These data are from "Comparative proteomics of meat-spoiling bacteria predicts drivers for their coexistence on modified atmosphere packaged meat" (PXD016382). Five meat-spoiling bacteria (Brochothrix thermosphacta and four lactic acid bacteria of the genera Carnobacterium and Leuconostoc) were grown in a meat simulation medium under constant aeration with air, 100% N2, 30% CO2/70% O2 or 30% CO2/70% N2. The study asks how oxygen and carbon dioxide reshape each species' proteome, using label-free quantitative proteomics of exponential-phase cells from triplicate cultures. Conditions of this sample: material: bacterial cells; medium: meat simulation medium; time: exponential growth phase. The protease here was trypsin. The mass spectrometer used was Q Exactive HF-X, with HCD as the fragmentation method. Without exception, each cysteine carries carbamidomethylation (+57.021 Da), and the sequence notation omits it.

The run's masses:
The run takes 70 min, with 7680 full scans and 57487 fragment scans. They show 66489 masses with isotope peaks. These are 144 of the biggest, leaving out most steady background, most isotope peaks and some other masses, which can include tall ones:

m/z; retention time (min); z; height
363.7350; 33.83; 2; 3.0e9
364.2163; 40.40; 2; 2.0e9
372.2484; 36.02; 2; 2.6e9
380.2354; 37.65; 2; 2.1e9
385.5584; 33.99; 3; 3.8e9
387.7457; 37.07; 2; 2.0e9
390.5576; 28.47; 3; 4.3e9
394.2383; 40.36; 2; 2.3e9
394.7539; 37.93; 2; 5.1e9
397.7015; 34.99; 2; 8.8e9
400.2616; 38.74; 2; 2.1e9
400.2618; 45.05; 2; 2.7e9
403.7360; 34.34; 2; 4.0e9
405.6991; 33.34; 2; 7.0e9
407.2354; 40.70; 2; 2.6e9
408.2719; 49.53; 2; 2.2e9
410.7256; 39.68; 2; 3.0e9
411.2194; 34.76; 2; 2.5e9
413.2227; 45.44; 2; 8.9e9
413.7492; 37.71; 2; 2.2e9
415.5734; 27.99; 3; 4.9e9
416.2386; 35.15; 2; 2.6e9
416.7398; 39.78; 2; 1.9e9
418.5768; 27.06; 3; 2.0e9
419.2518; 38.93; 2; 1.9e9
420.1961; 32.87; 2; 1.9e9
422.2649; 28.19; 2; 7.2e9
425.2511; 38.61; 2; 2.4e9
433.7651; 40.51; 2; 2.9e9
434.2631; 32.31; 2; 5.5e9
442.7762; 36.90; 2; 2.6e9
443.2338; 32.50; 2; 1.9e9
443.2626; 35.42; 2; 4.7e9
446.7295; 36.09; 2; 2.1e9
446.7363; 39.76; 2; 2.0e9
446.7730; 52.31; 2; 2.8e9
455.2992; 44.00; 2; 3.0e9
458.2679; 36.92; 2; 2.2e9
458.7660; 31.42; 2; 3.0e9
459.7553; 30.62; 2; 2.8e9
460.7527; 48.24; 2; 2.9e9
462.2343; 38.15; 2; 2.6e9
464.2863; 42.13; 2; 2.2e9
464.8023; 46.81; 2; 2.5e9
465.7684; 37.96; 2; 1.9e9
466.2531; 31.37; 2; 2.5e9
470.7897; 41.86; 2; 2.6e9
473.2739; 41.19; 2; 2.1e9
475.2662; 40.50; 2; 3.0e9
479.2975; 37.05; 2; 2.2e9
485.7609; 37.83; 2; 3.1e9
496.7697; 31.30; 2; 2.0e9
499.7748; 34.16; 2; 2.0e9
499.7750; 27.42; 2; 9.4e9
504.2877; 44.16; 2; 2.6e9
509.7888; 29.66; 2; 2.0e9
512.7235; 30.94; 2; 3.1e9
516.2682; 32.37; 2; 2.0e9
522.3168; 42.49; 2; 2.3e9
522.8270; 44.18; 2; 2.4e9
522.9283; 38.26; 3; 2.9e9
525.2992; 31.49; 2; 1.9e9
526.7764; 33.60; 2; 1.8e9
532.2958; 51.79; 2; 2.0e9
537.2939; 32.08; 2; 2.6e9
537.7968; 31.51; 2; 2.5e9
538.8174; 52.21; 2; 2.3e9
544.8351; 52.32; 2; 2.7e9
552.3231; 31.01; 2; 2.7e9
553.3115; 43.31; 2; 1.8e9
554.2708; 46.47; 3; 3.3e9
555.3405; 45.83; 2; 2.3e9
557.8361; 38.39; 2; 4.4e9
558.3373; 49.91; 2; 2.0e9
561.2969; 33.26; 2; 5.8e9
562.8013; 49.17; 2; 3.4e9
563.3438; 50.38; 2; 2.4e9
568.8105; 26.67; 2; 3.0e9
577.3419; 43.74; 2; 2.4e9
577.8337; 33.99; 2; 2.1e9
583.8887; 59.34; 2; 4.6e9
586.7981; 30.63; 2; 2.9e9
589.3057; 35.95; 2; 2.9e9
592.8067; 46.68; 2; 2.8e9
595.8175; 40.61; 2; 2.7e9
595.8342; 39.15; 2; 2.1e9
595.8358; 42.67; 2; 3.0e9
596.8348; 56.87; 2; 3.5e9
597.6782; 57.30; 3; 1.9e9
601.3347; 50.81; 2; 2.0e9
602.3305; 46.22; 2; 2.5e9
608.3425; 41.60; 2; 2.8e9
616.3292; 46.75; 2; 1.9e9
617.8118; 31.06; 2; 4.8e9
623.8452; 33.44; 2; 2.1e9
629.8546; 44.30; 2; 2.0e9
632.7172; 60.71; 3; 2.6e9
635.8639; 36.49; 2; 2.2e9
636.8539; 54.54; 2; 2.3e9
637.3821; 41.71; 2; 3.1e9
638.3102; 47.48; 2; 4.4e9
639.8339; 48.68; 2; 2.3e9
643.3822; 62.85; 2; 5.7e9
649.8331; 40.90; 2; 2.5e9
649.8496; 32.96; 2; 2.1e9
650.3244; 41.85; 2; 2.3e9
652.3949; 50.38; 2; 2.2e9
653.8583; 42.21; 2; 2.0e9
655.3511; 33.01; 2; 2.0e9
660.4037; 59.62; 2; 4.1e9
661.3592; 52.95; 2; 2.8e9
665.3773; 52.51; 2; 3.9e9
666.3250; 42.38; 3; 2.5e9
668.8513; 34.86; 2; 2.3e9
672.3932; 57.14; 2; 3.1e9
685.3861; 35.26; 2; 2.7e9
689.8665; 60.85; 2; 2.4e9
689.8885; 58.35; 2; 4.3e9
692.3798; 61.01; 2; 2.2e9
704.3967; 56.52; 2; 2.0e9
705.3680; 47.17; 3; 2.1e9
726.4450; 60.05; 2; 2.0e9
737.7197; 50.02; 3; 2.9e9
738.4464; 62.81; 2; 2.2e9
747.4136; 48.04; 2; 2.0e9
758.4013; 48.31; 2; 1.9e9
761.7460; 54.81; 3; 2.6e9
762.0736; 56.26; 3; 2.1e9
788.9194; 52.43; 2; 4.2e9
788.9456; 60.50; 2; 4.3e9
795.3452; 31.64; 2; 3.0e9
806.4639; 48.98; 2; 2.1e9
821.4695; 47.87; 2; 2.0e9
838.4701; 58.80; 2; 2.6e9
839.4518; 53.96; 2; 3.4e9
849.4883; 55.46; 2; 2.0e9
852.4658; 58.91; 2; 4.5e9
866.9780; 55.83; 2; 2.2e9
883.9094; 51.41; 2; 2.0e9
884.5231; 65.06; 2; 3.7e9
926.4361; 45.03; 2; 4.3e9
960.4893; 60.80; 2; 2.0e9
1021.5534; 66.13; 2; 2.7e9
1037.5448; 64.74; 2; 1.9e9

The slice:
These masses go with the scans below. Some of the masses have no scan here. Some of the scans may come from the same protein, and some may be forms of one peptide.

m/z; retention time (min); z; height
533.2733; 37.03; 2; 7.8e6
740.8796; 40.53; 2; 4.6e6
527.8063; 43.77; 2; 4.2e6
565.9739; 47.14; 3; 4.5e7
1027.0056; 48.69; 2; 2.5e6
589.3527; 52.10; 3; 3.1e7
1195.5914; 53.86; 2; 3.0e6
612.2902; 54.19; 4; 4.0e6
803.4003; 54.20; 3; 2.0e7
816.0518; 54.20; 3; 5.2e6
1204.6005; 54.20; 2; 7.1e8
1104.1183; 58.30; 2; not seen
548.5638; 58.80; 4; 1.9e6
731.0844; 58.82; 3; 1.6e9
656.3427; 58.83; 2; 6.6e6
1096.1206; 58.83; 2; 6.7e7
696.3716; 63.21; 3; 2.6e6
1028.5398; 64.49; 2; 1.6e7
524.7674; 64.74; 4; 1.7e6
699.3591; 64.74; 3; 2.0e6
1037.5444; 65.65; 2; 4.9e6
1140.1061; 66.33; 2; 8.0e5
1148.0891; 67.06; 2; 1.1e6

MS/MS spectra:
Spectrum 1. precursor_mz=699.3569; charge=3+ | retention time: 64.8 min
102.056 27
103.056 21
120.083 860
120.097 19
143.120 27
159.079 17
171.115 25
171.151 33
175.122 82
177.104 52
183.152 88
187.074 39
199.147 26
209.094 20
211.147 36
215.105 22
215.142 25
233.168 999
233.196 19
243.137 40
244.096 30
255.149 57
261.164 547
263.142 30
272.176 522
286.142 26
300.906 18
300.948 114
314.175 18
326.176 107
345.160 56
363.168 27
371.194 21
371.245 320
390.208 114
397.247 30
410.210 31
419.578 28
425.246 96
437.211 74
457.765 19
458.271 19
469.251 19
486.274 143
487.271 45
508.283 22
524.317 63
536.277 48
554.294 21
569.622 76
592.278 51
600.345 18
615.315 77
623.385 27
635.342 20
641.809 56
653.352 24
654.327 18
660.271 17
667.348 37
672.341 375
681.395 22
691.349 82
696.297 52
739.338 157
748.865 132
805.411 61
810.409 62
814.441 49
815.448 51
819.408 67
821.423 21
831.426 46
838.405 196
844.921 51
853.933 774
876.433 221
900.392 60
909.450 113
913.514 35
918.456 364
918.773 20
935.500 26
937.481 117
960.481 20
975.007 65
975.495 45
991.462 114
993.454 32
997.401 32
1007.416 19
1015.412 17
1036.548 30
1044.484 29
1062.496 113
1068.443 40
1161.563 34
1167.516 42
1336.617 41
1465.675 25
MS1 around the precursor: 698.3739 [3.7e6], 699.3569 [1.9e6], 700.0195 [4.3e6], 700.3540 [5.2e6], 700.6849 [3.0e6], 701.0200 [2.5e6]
Sequence: unknown

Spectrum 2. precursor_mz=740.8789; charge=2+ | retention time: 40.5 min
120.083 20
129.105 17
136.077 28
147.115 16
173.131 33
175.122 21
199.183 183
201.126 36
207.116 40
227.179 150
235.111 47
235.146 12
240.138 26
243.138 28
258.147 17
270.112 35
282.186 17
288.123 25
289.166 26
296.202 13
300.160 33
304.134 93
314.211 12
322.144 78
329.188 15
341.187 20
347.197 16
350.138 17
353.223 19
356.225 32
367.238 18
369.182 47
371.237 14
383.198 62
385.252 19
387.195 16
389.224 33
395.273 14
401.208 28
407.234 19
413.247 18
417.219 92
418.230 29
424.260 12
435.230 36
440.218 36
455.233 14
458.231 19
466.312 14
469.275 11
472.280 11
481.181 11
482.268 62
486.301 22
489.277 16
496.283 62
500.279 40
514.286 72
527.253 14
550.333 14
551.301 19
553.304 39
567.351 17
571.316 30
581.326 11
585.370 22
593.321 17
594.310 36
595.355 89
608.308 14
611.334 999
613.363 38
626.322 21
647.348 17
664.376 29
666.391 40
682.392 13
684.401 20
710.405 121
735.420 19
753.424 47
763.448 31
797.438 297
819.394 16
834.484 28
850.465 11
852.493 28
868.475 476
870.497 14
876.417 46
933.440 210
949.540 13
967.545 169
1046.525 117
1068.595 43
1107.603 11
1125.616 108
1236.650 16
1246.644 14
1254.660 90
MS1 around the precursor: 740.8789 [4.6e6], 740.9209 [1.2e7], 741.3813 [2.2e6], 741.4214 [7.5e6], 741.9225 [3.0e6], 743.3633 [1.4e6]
Sequence: AYSIIGGGDSAAAAEK, very strong
From: Phosphoglycerate kinase (pgk, A0A1D2KJJ8)
Explained peaks:
  147.115 y(1) +K
  347.197 y(3) +AE
  489.277 y(5) +AA
  647.348 y(7) +SA
  819.394 y(9) +GD
  876.417 y(10) +G
  933.440 y(11) +G
  1046.525 y(12) +I
  1246.644 y(14) +SI
  235.111 b(2) +AY
  322.144 b(3) +S
  435.230 b(4) +I
  129.105 y(1)-18
  258.147 y(2)-18
  329.188 y(3)-18
  401.208 y(4)-17
  304.134 b(3)-18
  417.219 b(4)-18
  207.116 a(2)
  407.234 a(4)
  136.077 Y immonium

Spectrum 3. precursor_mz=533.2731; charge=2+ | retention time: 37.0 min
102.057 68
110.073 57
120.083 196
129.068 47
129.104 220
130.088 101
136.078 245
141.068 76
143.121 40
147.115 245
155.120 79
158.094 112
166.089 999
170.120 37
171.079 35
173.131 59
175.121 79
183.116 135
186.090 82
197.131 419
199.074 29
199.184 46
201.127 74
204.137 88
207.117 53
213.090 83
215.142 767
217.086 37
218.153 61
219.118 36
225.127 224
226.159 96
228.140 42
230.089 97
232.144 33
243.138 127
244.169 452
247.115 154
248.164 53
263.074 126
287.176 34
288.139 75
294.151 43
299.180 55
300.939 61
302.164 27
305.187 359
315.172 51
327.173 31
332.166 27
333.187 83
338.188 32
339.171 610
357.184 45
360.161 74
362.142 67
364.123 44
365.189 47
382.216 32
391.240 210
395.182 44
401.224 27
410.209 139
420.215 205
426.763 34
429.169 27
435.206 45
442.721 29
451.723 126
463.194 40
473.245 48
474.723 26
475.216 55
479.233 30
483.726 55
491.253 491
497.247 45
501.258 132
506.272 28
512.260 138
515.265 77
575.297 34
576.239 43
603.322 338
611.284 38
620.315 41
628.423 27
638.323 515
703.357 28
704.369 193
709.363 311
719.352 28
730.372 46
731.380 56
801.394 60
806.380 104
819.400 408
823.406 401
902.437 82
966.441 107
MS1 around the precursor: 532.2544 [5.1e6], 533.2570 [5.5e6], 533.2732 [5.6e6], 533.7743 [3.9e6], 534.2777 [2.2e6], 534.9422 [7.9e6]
Sequence: ELNAFADGTK, very strong
From: Phosphoglycerate kinase (pgk, A0A1D2KJJ8)
Explained peaks:
  147.115 y(1) +K
  248.164 y(2) +T
  305.187 y(3) +G
  420.215 y(4) +D
  491.253 y(5) +A
  638.323 y(6) +F
  709.363 y(7) +A
  823.406 y(8) +N
  243.138 b(2) +EL
  357.184 b(3) +N
  575.297 b(5) +AF
  129.104 y(1)-18
  130.088 y(1)-17
  287.176 y(3)-18
  473.245 y(5)-18
  620.315 y(6)-18
  806.380 y(8)-17
  225.127 b(2)-18
  339.171 b(3)-18
  410.209 b(4)-18
  102.057 a(1)
  215.142 a(2)
  120.083 F immonium

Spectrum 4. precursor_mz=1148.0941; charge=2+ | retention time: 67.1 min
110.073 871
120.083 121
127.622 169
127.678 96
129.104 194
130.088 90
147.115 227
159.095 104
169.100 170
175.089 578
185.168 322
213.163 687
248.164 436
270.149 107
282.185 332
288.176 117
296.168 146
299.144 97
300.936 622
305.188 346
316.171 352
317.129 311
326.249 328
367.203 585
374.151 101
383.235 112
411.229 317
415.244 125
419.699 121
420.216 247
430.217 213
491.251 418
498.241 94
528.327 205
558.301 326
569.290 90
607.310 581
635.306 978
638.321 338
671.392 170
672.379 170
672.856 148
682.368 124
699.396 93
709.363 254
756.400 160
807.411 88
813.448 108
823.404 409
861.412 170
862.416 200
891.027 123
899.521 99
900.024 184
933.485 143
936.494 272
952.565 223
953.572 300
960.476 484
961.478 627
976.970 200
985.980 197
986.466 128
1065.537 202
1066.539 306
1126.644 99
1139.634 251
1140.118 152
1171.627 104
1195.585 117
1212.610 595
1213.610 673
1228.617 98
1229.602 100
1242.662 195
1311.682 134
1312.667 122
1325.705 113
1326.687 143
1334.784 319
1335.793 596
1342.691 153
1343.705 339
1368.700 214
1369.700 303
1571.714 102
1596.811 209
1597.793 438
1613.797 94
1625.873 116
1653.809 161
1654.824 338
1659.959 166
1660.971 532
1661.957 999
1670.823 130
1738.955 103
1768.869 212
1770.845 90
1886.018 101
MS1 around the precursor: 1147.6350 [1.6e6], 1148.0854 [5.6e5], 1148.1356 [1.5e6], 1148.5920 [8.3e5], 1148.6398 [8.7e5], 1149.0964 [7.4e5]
Against scan 3, this peptide measures about 1229.64 Da heavier. Shared peaks include that scan's y(1), y(2), y(3), y(4), y(5), y(6), y(7) and y(8).
Sequence: LVIW(ox)NGPMGVFELNAFADGTK, very strong
From: Phosphoglycerate kinase (pgk, A0A1D2KJJ8)
Explained peaks:
  147.115 y(1) +K
  248.164 y(2) +T
  305.188 y(3) +G
  420.216 y(4) +D
  491.251 y(5) +A
  638.321 y(6) +F
  709.363 y(7) +A
  823.404 y(8) +N
  936.494 y(9) +L
  1065.537 y(10) +E
  1212.610 y(11) +F
  1311.682 y(12) +V
  1368.700 y(13) +G
  1596.811 y(15) +PM
  1653.809 y(16) +G
  213.163 b(2) +LV
  326.249 b(3) +I
  528.327 b(4) +W(ox)
  699.396 b(6) +NG
  129.104 y(1)-18
  130.088 y(1)-17
  1195.585 y(11)-17
  976.970 y(18)-17^2+
  682.368 b(6)-17
  185.168 a(2)
  374.151 int W(ox)NG
  415.244 int VIW(ox)
  430.217 int IW(ox)N
  120.083 F immonium
  159.095 W immonium
  1213.610 y(11) 13C
  1369.700 y(13) 13C

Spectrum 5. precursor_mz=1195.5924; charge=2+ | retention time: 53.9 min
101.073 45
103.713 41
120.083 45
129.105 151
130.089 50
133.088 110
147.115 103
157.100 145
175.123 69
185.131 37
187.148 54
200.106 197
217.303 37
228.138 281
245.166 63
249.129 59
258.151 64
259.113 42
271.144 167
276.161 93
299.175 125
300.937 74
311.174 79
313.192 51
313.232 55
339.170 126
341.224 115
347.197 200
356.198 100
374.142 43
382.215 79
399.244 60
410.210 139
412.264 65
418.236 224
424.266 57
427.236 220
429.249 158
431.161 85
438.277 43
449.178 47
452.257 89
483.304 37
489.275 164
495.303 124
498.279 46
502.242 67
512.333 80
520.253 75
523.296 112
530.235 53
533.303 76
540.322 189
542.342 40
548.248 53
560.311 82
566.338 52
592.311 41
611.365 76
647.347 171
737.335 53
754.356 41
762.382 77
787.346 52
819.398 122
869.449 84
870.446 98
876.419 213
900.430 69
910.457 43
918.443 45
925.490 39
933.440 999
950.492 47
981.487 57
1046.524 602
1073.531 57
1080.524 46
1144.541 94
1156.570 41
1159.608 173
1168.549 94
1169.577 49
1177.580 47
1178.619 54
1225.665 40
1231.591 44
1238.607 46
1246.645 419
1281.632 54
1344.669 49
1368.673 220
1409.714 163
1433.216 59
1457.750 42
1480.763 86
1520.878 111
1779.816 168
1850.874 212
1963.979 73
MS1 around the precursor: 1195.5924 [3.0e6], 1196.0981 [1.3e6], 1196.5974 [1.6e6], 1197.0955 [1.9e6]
Sequence: GVAQALAD(-h2o)SDAYSIIGGGDSAAAAEK, very weak / GVAQALADSD(-h2o)AYSIIGGGDSAAAAEK, very weak / GVAQALADS(-h2o)DAYSIIGGGDSAAAAEK, very weak
From: Phosphoglycerate kinase (pgk, A0A1D2KJJ8)
Explained peaks (first sequence):
  147.115 y(1) +K
  276.161 y(2) +E
  347.197 y(3) +A
  418.236 y(4) +A
  489.275 y(5) +A
  560.311 y(6) +A
  647.347 y(7) +S
  819.398 y(9) +GD
  876.419 y(10) +G
  933.440 y(11) +G
  1046.524 y(12) +I
  1159.608 y(13) +I
  1246.645 y(14) +S
  1409.714 y(15) +Y
  1480.763 y(16) +A
  1779.816 y(19) +D(-h2o)SD
  1850.874 y(20) +A
  157.100 b(2) +GV
  228.138 b(3) +A
  356.198 b(4) +Q
  427.236 b(5) +A
  540.322 b(6) +L
  611.365 b(7) +A
  981.487 b(11)
  1144.541 b(12) +Y
  1344.669 b(14) +SI
  1457.750 b(15) +I
  130.089 y(1)-17
  258.151 y(2)-18
  339.170 b(4)-17
  410.210 b(5)-17
  523.296 b(6)-17
  129.105 a(2)
  399.244 a(5)
  185.131 int AL
  200.106 int AQ
  271.144 int AQA
  299.175 int VAQ
  313.192 int QAL
  341.224 int IIGG
  101.073 Q immonium

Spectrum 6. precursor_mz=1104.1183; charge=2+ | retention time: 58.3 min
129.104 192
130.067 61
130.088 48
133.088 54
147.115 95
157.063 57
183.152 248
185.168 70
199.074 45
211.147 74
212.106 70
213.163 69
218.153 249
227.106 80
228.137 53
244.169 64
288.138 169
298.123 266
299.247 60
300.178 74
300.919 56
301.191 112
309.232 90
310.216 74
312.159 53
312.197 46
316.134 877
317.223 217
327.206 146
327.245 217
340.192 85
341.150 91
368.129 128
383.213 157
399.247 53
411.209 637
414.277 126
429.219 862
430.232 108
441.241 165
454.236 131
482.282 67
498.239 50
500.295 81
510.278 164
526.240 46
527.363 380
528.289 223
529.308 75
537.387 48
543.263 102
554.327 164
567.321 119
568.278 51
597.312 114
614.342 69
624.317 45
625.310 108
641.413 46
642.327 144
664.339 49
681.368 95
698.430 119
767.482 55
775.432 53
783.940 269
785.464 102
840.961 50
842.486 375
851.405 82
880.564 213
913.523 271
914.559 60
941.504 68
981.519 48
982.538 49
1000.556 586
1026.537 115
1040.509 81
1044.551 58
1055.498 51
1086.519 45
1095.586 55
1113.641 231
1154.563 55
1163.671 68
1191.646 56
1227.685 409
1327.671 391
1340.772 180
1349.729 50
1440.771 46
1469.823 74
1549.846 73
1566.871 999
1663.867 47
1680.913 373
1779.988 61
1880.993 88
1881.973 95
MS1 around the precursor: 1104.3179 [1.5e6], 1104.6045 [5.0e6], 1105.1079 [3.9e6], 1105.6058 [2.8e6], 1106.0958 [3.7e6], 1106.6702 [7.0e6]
Sequence: not identified

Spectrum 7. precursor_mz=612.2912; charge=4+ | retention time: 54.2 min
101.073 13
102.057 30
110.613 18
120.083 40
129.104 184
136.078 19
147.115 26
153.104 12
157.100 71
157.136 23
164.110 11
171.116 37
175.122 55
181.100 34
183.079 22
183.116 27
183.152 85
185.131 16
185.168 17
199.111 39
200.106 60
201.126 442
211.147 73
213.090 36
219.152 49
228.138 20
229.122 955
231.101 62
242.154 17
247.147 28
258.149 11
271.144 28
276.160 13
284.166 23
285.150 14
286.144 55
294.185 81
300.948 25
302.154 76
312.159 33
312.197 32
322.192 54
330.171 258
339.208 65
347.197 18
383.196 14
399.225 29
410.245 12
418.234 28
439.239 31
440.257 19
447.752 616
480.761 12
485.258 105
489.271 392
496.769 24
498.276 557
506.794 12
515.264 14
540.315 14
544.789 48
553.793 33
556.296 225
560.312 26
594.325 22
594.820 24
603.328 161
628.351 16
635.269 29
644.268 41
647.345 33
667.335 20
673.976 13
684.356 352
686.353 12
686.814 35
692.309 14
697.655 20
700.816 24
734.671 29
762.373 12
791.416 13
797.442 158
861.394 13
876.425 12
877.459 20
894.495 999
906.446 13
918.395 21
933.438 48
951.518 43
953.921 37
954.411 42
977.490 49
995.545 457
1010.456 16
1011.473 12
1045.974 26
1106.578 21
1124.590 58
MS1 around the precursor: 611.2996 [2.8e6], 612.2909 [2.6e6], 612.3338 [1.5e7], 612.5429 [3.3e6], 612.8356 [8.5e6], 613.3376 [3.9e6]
Relative to scan 2, the neutral mass is about 965.39 Da heavier. Recurring here: scan 2's y(1), y(3), y(5), y(7), y(10) and y(11).
Sequence: GVAQALADSDAYSIIGGGDSAAAAEK plus a calcium ion in place of two protons (+37.947 Da), site not determined, strong
From: Phosphoglycerate kinase (pgk, A0A1D2KJJ8)
Explained peaks:
  147.115 y(1) +K
  276.160 y(2) +E
  347.197 y(3) +A
  418.234 y(4) +A
  489.271 y(5) +A
  560.312 y(6) +A
  647.345 y(7) +S
  762.373 y(8) +D
  876.425 y(10) +GG
  933.438 y(11) +G
  918.395 y(19)^2+
  953.921 y(20)^2+ +A
  1010.456 y(21)^2+ +L
  1045.974 y(22)^2+ +A
  157.100 b(2) +GV
  228.138 b(3) +A
  540.315 b(6) +QAL
  258.149 y(2)-18
  330.171 y(3)-17
  594.325 b(7)-17
  129.104 a(2)
  101.073 Q immonium
  102.057 E immonium
  136.078 Y immonium

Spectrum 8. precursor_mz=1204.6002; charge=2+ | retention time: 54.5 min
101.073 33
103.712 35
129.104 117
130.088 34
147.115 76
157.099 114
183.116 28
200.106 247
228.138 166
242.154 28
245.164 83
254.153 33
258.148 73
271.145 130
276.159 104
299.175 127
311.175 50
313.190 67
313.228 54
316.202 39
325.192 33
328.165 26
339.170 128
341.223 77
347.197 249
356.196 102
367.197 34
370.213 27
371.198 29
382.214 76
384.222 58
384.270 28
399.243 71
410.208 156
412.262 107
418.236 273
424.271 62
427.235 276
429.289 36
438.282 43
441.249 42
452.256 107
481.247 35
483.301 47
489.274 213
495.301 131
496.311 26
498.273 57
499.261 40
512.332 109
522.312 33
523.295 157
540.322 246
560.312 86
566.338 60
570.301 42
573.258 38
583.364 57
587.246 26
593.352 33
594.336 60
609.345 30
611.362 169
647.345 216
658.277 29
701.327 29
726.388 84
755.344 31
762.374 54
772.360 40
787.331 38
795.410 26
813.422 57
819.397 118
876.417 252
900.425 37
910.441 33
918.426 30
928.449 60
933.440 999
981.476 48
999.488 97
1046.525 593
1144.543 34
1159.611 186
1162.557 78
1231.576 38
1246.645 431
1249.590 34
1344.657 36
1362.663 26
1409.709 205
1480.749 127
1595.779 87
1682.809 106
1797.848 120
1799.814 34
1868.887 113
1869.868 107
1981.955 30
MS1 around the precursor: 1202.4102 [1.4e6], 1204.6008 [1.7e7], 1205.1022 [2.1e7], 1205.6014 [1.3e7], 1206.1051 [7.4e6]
Relative to scan 7, the neutral mass is about 37.95 Da lighter. Shared peaks include that scan's y(3), y(4), y(5), y(6), y(7), y(8), y(10) and y(11).
Sequence: GVAQALADSDAYSIIGGGDSAAAAEK, very strong
From: Phosphoglycerate kinase (pgk, A0A1D2KJJ8)
Explained peaks:
  147.115 y(1) +K
  276.159 y(2) +E
  347.197 y(3) +A
  418.236 y(4) +A
  489.274 y(5) +A
  560.312 y(6) +A
  647.345 y(7) +S
  762.374 y(8) +D
  819.397 y(9) +G
  876.417 y(10) +G
  933.440 y(11) +G
  1046.525 y(12) +I
  1159.611 y(13) +I
  1246.645 y(14) +S
  1409.709 y(15) +Y
  1480.749 y(16) +A
  1595.779 y(17) +D
  1682.809 y(18) +S
  1797.848 y(19) +D
  1868.887 y(20) +A
  1981.955 y(21) +L
  157.099 b(2) +GV
  228.138 b(3) +A
  356.196 b(4) +Q
  427.235 b(5) +A
  540.322 b(6) +L
  611.362 b(7) +A
  726.388 b(8) +D
  813.422 b(9) +S
  928.449 b(10) +D
  999.488 b(11) +A
  1162.557 b(12) +Y
  1249.590 b(13) +S
  1362.663 b(14) +I
  130.088 y(1)-17
  258.148 y(2)-18
  339.170 b(4)-17
  410.208 b(5)-17
  522.312 b(6)-18
  523.295 b(6)-17
  593.352 b(7)-18
  594.336 b(7)-17
  795.410 b(9)-18
  910.441 b(10)-18
  981.476 b(11)-18
  1144.543 b(12)-18
  1231.576 b(13)-18
  1344.657 b(14)-18
  129.104 a(2)
  399.243 a(5)
  583.364 a(7)
  200.106 int AQ
  271.145 int AQA
  299.175 int VAQ
  313.190 int QAL
  341.223 int IIGG
  370.213 int VAQA
  371.198 int ALAD
  101.073 Q immonium

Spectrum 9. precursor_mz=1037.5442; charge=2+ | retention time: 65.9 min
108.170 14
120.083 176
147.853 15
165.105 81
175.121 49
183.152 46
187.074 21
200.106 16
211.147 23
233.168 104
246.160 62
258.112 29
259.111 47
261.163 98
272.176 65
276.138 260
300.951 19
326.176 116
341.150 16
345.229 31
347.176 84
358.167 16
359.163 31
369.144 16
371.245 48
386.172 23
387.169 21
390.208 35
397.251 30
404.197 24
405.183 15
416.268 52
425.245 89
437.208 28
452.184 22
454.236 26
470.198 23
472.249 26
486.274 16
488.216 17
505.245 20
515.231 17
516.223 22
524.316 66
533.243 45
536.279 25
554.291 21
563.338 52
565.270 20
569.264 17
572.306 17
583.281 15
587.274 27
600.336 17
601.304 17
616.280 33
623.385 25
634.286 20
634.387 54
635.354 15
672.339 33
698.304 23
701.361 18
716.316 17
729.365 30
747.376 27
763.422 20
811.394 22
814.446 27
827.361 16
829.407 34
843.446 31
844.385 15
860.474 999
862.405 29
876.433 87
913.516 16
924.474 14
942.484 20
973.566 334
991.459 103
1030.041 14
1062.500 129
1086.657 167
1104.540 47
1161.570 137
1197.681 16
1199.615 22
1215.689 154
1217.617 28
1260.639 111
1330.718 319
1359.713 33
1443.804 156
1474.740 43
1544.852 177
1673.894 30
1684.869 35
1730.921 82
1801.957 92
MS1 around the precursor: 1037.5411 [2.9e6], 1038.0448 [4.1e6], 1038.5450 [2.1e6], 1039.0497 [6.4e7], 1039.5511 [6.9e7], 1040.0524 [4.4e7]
Sequence: FLEPIDVVVADGFGEDVPR, very strong
From: Phosphoglycerate kinase (pgk, A0A1D2KJJ8)
Explained peaks:
  175.121 y(1) +R
  272.176 y(2) +P
  371.245 y(3) +V
  486.274 y(4) +D
  672.339 y(6) +GE
  876.433 y(8) +GF
  991.459 y(9) +D
  1062.500 y(10) +A
  1161.570 y(11) +V
  1260.639 y(12) +V
  1359.713 y(13) +V
  1474.740 y(14) +D
  1684.869 y(16) +PI
  261.163 b(2) +FL
  390.208 b(3) +E
  814.446 b(7)
  913.516 b(8) +V
  729.365 y(14)-17^2+
  233.168 a(2)
  326.176 int PID
  425.245 int PIDV
  524.316 int PIDVV
  623.385 int PIDVVV
  120.083 F immonium

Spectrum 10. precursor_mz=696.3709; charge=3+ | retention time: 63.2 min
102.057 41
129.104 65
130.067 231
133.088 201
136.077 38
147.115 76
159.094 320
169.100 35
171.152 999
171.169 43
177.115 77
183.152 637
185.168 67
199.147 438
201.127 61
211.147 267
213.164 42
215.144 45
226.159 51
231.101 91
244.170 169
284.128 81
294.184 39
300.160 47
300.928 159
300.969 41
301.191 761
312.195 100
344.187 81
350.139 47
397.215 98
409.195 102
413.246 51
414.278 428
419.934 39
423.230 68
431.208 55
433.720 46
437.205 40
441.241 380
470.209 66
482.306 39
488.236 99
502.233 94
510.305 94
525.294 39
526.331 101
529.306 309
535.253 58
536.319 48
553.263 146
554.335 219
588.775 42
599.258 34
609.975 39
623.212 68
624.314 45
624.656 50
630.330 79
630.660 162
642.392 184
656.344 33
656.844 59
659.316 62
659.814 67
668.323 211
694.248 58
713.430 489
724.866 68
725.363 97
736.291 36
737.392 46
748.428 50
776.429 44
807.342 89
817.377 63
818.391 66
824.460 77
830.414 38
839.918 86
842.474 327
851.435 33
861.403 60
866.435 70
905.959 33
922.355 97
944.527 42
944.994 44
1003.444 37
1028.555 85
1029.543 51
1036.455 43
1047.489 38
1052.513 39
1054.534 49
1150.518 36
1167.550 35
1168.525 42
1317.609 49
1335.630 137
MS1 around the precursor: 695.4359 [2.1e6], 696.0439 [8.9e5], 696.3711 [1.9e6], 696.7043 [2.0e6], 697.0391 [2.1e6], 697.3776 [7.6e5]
Sequence: VVPITEIPADWEALDIGPK with an aluminium ion in place of three protons (+23.958 Da); the site is not settled, strong
From: Phosphoglycerate kinase (pgk, A0A1D2KJJ8)
Explained peaks:
  147.115 y(1) +K
  244.170 y(2) +P
  301.191 y(3) +G
  414.278 y(4) +I
  529.306 y(5) +D
  642.392 y(6) +L
  713.430 y(7) +A
  866.435 y(8) +E(al)
  433.720 y(8)^2+
  1052.513 y(9) +W
  1167.550 y(10) +D
  1335.630 y(12) +PA
  668.323 y(12)^2+
  724.866 y(13)^2+ +I
  839.918 y(15)^2+ +TE
  199.147 b(2) +VV
  129.104 y(1)-18
  226.159 y(2)-18
  1150.518 y(10)-17
  659.316 y(12)-18^2+
  659.814 y(12)-17^2+
  171.152 a(2)
  169.100 int PA
  183.152 int PI-28
  211.147 int PI
  215.144 int IT
  231.101 int TE
  284.128 int PAD
  294.184 int PIT-18
  300.160 int ALD
  312.195 int PIT
  344.187 int ITE
  397.215 int IPAD
  413.246 int ALDI
  441.241 int PITE
  470.209 int PADW
  623.212 int PADWE(al)
  694.248 int PADWE(al)A
  102.057 E immonium
  159.094 W immonium
  725.363 y(13)^2+ 13C

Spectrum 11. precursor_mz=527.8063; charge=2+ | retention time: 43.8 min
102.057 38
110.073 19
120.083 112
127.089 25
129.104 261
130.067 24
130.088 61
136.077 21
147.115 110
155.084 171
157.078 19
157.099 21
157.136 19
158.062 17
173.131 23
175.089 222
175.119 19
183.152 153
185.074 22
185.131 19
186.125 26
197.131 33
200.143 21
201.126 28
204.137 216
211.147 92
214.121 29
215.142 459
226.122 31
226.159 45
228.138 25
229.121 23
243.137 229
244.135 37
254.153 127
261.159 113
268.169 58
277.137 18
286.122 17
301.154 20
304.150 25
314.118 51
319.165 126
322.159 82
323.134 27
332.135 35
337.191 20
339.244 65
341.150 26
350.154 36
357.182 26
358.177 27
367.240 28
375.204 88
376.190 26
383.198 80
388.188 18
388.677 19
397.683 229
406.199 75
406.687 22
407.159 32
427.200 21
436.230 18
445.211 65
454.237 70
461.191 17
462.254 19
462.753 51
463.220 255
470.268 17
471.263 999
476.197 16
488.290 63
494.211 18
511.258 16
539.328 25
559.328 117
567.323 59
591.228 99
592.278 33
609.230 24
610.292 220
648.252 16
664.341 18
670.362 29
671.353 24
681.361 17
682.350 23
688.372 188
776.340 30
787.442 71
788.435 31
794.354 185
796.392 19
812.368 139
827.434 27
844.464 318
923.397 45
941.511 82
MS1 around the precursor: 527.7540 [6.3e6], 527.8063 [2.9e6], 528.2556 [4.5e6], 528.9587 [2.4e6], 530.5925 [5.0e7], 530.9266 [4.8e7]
Sequence: LPGVEALNNK, very strong
From: Phosphoglycerate kinase (pgk, A0A1D2KJJ8)
Explained peaks:
  147.115 y(1) +K
  261.159 y(2) +N
  375.204 y(3) +N
  488.290 y(4) +L
  559.328 y(5) +A
  688.372 y(6) +E
  787.442 y(7) +V
  844.464 y(8) +G
  941.511 y(9) +P
  471.263 y(9)^2+
  211.147 b(2) +LP
  268.169 b(3) +G
  367.240 b(4) +V
  567.323 b(6) +EA
  129.104 y(1)-18
  130.088 y(1)-17
  244.135 y(2)-17
  358.177 y(3)-17
  670.362 y(6)-18
  827.434 y(8)-17
  462.254 y(9)-18^2+
  462.753 y(9)-17^2+
  183.152 a(2)
  339.244 a(4)
  539.328 a(6)
  254.153 int PGV
  357.182 int GVEA
  383.198 int PGVE
  454.237 int PGVEA
  102.057 E immonium

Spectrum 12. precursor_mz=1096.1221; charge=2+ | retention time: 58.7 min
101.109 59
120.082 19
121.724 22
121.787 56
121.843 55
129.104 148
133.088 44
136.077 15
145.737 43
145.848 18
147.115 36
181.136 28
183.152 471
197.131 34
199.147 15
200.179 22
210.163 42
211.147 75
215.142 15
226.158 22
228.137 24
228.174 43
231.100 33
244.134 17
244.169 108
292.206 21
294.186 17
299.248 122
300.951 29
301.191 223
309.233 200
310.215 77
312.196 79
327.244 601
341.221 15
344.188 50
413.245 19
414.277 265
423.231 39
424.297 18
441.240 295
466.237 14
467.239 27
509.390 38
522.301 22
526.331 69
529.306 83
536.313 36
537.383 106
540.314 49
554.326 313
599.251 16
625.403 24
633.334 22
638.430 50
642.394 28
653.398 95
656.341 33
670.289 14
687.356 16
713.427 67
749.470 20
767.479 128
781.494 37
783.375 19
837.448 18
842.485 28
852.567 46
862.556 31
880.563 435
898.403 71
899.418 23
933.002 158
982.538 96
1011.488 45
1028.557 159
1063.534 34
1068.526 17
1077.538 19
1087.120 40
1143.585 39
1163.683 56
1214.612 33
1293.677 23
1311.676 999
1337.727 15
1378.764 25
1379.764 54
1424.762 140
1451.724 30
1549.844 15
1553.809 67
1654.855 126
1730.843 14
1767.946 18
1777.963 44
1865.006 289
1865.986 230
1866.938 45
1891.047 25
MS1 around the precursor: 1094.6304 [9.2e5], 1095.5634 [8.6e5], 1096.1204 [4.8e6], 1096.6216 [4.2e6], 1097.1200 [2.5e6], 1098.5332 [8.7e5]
Against scan 10, the neutral mass is about 104.14 Da heavier. Recurring here: scan 10's y(1), y(2), y(3), y(4), y(5), y(6) and y(7).
Sequence: KVVPITEIPADWEALDIGPK, very strong
From: Phosphoglycerate kinase (pgk, A0A1D2KJJ8)
Explained peaks:
  147.115 y(1) +K
  244.169 y(2) +P
  301.191 y(3) +G
  414.277 y(4) +I
  529.306 y(5) +D
  642.394 y(6) +L
  713.427 y(7) +A
  1028.557 y(9) +WE
  1143.585 y(10) +D
  1214.612 y(11) +A
  1311.676 y(12) +P
  656.341 y(12)^2+
  1424.762 y(13) +I
  1553.809 y(14) +E
  1654.855 y(15) +T
  1767.946 y(16) +I
  1865.006 y(17) +P
  933.002 y(17)^2+
  982.538 y(18)^2+ +V
  228.174 b(2) +KV
  327.244 b(3) +V
  424.297 b(4) +P
  537.383 b(5) +I
  638.430 b(6) +T
  767.479 b(7) +E
  880.563 b(8) +I
  1163.683 b(11) +PAD
  1549.844 b(14) +WEA
  1777.963 b(16) +LD
  1891.047 b(17) +I
  129.104 y(1)-18
  226.158 y(2)-18
  1293.677 y(12)-18
  210.163 b(2)-18
  211.147 b(2)-17
  309.233 b(3)-18
  310.215 b(3)-17
  749.470 b(7)-18
  862.556 b(8)-18
  101.109 a(1)
  200.179 a(2)
  299.248 a(3)
  509.390 a(5)
  852.567 a(8)
  1087.120 parent-18^2+
  197.131 int VP
  199.147 int VV
  215.142 int IT
  231.100 int TE
  294.186 int PIT-18
  312.196 int PIT
  344.188 int ITE
  413.245 int ALDI
  441.240 int PITE
  554.326 int PITEI
  599.251 int PADWE
  670.289 int PADWEA

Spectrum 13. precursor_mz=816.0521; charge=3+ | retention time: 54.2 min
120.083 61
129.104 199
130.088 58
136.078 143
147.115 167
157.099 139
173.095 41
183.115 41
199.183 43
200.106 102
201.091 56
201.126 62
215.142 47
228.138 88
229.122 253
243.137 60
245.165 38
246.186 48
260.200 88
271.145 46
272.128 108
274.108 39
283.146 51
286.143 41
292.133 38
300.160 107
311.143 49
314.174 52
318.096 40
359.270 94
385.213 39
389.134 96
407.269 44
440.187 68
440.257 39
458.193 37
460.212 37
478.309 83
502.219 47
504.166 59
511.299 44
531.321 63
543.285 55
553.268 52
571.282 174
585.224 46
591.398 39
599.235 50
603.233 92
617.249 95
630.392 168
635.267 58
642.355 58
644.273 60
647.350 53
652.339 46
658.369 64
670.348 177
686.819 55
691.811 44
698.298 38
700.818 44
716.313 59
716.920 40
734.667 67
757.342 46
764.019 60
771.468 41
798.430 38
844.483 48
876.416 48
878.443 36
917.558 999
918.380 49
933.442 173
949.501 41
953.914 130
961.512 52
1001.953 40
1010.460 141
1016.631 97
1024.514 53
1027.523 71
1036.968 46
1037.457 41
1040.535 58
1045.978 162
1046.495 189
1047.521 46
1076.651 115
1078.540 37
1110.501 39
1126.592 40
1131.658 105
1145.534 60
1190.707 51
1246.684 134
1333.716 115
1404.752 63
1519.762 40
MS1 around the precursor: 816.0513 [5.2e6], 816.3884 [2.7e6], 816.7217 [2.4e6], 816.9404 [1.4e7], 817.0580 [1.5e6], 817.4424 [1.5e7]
Sequence: GVAQALADSDAYSIIGGGDSAAAAEK, carrying a calcium ion in place of two protons (+37.947 Da) at an undetermined site, weak
From: Phosphoglycerate kinase (pgk, A0A1D2KJJ8), if the peptide is right
Explained peaks:
  147.115 y(1) +K
  647.350 y(7)
  876.416 y(10) +GGD
  933.442 y(11) +G
  953.914 y(20)^2+
  1010.460 y(21)^2+ +L
  1045.978 y(22)^2+ +A
  1145.534 y(24)^2+ +AQ
  764.019 y(24)^3+
  157.099 b(2) +GV
  228.138 b(3) +A
  130.088 y(1)-17
  543.285 y(6)-17
  1001.953 y(21)-17^2+
  1036.968 y(22)-18^2+
  1037.457 y(22)-17^2+
  129.104 a(2)
  271.145 int AQA
  272.128 int AAE
  274.108 int ADS
  300.160 int LAD
  136.078 Y immonium

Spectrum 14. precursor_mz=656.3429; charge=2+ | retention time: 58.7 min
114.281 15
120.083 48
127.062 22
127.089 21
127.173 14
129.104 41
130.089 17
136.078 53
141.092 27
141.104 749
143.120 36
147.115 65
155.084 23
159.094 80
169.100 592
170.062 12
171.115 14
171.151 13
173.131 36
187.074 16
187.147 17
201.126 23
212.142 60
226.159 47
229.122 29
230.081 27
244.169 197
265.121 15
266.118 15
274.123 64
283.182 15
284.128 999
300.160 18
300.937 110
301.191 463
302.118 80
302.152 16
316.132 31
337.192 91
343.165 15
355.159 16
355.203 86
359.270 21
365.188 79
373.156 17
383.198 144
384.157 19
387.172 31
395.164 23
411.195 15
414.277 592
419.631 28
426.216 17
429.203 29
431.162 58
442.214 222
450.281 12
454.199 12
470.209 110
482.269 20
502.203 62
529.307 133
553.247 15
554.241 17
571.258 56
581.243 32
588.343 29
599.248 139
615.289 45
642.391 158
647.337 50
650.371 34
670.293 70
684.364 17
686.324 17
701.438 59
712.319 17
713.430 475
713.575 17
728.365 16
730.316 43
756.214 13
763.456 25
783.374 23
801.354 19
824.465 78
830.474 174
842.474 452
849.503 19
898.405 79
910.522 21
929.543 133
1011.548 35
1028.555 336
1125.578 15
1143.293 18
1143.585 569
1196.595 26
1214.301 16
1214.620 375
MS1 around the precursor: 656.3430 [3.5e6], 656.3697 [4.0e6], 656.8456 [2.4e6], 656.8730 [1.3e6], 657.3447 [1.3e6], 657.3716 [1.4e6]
Relative to scan 12, this peptide measures about 879.56 Da lighter. The two peak together, so the shorter may have broken off the longer in the ion source. Shared peaks include that scan's y(3), y(4), y(5), y(6), y(7), y(9), y(10) and y(11). Shifted by that mass: scan 12's b(11) to 284.128 (b(3) here), b(14) to 670.293 (b(6) here), b(16) to 898.405 (b(8) here).
Sequence: PADWEALDIGPK, very strong
From: Phosphoglycerate kinase (pgk, A0A1D2KJJ8)
Explained peaks:
  147.115 y(1) +K
  244.169 y(2) +P
  301.191 y(3) +G
  414.277 y(4) +I
  529.307 y(5) +D
  642.391 y(6) +L
  713.430 y(7) +A
  842.474 y(8) +E
  1028.555 y(9) +W
  1143.585 y(10) +D
  1214.620 y(11) +A
  169.100 b(2) +PA
  284.128 b(3) +D
  470.209 b(4) +W
  599.248 b(5) +E
  670.293 b(6) +A
  783.374 b(7) +L
  898.405 b(8) +D
  129.104 y(1)-18
  130.089 y(1)-17
  226.159 y(2)-18
  283.182 y(3)-18
  824.465 y(8)-18
  1125.578 y(10)-18
  266.118 b(3)-18
  581.243 b(5)-18
  141.104 a(2)
  442.214 a(4)
  571.258 a(5)
  647.337 parent-18^2+
  127.089 int GP-28
  143.120 int IG-28
  155.084 int GP
  171.115 int IG
  187.074 int AD
  201.126 int LD-28
  229.122 int LD
  274.123 int DW-28
  300.160 int ALD
  302.118 int DW
  316.132 int WE
  373.156 int ADW
  383.198 int DIGP
  387.172 int WEA
  429.203 int EALD
  431.162 int DWE
  502.203 int ADWE
  159.094 W immonium

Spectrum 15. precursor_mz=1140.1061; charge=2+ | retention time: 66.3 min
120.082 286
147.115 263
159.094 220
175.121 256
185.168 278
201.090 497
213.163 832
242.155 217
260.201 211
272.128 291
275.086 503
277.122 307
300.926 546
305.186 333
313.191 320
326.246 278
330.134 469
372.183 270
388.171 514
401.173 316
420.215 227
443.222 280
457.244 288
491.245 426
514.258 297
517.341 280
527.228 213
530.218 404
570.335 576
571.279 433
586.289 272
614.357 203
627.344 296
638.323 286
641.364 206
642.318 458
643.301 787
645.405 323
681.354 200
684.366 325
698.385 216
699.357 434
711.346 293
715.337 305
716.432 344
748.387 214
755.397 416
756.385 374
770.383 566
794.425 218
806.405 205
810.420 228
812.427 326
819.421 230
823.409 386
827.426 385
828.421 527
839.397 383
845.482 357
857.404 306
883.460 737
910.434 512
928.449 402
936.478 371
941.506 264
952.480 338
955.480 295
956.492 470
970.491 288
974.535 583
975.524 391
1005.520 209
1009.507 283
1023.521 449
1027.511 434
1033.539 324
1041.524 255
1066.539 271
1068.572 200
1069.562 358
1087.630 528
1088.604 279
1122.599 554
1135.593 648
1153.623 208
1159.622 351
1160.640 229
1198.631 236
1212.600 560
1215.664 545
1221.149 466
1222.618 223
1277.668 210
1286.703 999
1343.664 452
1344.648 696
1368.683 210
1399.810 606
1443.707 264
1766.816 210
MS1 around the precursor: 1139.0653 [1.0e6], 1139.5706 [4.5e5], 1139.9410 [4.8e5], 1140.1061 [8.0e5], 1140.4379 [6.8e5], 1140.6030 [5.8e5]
Against scan 4, this peptide measures about 15.98 Da lighter. Shared peaks include scan 4's y(3), y(4), y(5), y(6), y(8), y(9), y(11) and y(13).
Sequence: LVIWNGPMGVFELNAFADGTK, strong
From: Phosphoglycerate kinase (pgk, A0A1D2KJJ8)
Explained peaks:
  147.115 y(1) +K
  305.186 y(3) +GT
  420.215 y(4) +D
  491.245 y(5) +A
  638.323 y(6) +F
  823.409 y(8) +NA
  936.478 y(9) +L
  1212.600 y(11) +FE
  1368.683 y(13) +GV
  213.163 b(2) +LV
  326.246 b(3) +I
  1343.664 b(12)
  185.168 a(2)
  120.082 F immonium
  159.094 W immonium

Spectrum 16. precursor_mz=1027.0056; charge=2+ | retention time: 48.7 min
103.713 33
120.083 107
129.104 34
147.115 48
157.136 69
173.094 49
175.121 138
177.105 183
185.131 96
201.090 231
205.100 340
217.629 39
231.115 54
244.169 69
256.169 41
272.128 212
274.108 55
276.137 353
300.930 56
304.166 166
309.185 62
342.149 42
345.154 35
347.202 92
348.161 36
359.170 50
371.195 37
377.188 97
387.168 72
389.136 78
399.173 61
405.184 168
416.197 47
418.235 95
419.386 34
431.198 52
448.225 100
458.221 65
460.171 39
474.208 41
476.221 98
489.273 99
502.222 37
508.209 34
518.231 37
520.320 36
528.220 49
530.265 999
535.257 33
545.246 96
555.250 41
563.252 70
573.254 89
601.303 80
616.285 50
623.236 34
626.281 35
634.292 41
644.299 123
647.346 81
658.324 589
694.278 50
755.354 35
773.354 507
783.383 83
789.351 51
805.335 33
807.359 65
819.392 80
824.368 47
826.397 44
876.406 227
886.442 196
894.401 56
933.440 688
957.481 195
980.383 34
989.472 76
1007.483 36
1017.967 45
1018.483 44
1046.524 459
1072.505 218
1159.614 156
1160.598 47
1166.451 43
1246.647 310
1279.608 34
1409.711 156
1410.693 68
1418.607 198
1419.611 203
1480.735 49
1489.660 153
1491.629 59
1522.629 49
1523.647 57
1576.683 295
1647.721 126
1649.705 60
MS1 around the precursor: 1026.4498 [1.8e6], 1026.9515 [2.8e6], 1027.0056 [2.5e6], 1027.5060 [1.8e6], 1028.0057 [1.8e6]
Against scan 8, this peptide measures about 355.19 Da lighter. Recurring here: scan 8's y(9), y(10), y(11), y(12), y(13), y(14), y(15) and y(16). Shifted by that mass: scan 8's b(6) to 185.131 (b(2) here), b(7) to 256.169 (b(3) here), b(8) to 371.195 (b(4) here), b(9) to 458.221 (b(5) here), b(10) to 573.254 (b(6) here).
Sequence: ALADSDAYSIIGGGDSAAAAEK, very strong
From: Phosphoglycerate kinase (pgk, A0A1D2KJJ8)
Explained peaks:
  147.115 y(1) +K
  347.202 y(3) +AE
  418.235 y(4) +A
  489.273 y(5) +A
  647.346 y(7) +SA
  819.392 y(9) +GD
  876.406 y(10) +G
  933.440 y(11) +G
  1046.524 y(12) +I
  1159.614 y(13) +I
  1246.647 y(14) +S
  1409.711 y(15) +Y
  1480.735 y(16) +A
  185.131 b(2) +AL
  256.169 b(3) +A
  371.195 b(4) +D
  458.221 b(5) +S
  573.254 b(6) +D
  644.299 b(7) +A
  807.359 b(8) +Y
  894.401 b(9) +S
  1007.483 b(10) +I
  129.104 y(1)-18
  555.250 b(6)-18
  626.281 b(7)-18
  789.351 b(8)-18
  989.472 b(10)-18
  157.136 a(2)
  1018.483 parent-17^2+
  272.128 int AAE
  274.108 int ADS
  389.136 int ADSD

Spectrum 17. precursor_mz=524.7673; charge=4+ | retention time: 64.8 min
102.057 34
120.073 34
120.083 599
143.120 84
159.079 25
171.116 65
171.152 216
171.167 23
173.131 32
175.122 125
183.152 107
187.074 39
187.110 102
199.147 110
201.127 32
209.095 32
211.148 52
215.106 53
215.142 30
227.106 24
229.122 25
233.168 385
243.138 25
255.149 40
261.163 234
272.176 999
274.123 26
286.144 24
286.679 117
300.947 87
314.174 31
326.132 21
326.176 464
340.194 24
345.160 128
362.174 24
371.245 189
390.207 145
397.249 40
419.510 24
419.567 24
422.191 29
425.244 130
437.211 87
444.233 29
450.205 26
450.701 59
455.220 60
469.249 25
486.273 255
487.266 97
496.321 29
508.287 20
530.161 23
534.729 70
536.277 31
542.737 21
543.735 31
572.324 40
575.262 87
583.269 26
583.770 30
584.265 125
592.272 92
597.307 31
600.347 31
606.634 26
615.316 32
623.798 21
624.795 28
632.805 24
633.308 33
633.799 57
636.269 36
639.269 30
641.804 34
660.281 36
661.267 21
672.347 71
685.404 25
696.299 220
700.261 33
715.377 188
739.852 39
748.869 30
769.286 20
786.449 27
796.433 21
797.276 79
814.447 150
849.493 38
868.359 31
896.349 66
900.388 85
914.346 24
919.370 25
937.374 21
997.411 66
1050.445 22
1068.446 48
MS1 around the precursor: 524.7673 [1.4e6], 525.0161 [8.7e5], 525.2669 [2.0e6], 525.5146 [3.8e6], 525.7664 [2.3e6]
Compared with scan 9, the neutral mass is about 21.97 Da heavier. The peaks in common include scan 9's b(2), b(3), b(7), y(1), y(2), y(3), y(4) and y(6).
Sequence: FLEPIDVVVADGFGEDVPR plus a sodium ion in place of a proton (+21.982 Da), site not determined, strong
From: Phosphoglycerate kinase (pgk, A0A1D2KJJ8)
Explained peaks:
  175.122 y(1) +R
  272.176 y(2) +P
  371.245 y(3) +V
  486.273 y(4) +D
  615.316 y(5) +E
  672.347 y(6) +G
  542.737 y(10)^2+
  592.272 y(11)^2+ +V
  748.869 y(14)^2+ +DVV
  261.163 b(2) +FL
  390.207 b(3) +E
  487.266 b(4) +P
  600.347 b(5) +I
  715.377 b(6) +D
  814.447 b(7) +V
  255.149 y(2)-17
  597.307 y(5)-18
  583.269 y(11)-18^2+
  583.770 y(11)-17^2+
  632.805 y(12)-18^2+
  633.308 y(12)-17^2+
  739.852 y(14)-18^2+
  469.249 b(4)-18
  796.433 b(7)-18
  233.168 a(2)
  786.449 a(7)
  143.120 int VA-28
  159.079 int GE-28
  171.116 int VA
  171.152 int VV-28
  183.152 int PI-28
  187.074 int GE
  187.110 int DV-28
  199.147 int VV
  201.127 int ID-28
  209.095 int EP-18
  211.148 int PI
  215.106 int DV
  215.142 int LE-28
  227.106 int EP
  229.122 int ID
  243.138 int LE
  314.174 int DVV
  326.176 int PID
  425.244 int PIDV
  455.220 int EPID
  102.057 E immonium
  120.083 F immonium

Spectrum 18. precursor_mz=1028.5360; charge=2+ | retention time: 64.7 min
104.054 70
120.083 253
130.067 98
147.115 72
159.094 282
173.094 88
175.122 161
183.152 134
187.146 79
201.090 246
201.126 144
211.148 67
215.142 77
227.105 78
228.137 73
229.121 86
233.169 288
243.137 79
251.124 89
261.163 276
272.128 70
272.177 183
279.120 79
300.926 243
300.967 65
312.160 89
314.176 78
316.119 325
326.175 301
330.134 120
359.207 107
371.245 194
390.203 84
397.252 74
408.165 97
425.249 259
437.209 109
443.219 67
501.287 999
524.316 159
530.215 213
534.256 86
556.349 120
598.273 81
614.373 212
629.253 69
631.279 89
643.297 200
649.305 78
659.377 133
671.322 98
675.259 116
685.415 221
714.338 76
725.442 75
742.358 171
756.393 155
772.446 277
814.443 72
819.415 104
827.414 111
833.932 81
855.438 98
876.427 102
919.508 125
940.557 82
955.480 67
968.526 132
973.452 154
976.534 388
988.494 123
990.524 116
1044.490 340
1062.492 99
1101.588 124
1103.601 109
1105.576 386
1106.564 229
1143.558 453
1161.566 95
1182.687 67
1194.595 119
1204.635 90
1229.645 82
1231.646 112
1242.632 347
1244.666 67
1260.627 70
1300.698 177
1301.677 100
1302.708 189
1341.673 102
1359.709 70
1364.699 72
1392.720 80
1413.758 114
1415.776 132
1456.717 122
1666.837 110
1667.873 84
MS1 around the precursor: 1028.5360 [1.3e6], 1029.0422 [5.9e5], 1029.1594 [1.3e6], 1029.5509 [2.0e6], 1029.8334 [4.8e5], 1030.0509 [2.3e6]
Sequence: no reliable match

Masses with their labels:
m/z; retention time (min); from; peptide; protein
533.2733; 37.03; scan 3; ELNAFADGTK; pgk
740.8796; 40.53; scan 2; AYSIIGGGDSAAAAEK; pgk
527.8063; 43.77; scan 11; LPGVEALNNK; pgk
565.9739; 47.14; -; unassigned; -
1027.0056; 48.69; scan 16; ALADSDAYSIIGGGDSAAAAEK; pgk
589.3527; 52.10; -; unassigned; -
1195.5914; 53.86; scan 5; GVAQALAD(-h2o)SDAYSIIGGGDSAAAAEK (site uncertain); pgk
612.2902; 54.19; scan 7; GVAQALADSDAYSIIGGGDSAAAAEK with a calcium ion in place of two protons (+37.947 Da) (unlocalised); pgk
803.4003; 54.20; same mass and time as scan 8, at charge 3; GVAQALADSDAYSIIGGGDSAAAAEK; pgk
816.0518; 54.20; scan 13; GVAQALADSDAYSIIGGGDSAAAAEK, carrying a calcium ion in place of two protons (+37.947 Da) at an undetermined site (only a guess); pgk, if the peptide is right
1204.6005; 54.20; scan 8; GVAQALADSDAYSIIGGGDSAAAAEK; pgk
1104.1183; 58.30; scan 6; unassigned; -
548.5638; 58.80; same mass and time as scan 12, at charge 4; KVVPITEIPADWEALDIGPK; pgk
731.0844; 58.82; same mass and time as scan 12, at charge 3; KVVPITEIPADWEALDIGPK; pgk
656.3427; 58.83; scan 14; PADWEALDIGPK; pgk
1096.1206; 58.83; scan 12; KVVPITEIPADWEALDIGPK; pgk
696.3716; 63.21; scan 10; VVPITEIPADWEALDIGPK with an aluminium ion in place of three protons (+23.958 Da); the site is not settled; pgk
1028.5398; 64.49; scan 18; unassigned; -
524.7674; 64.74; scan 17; FLEPIDVVVADGFGEDVPR and a sodium ion in place of a proton (+21.982 Da), position not fixed by the fragments; pgk
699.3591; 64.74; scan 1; unassigned; -
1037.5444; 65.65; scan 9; FLEPIDVVVADGFGEDVPR; pgk
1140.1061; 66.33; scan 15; LVIWNGPMGVFELNAFADGTK; pgk
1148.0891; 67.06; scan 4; LVIW(ox)NGPMGVFELNAFADGTK; pgk

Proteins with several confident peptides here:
- Scans 2, 3, 4, 5, 7, 8, 9, 10, 11, 12, 14, 15, 16 and 17: 10 peptides of Phosphoglycerate kinase (pgk, A0A1D2KJJ8). These scans cover residues 260-298, 312-358 and 384-393 of its 393 residues. Scan 13 may belong here too.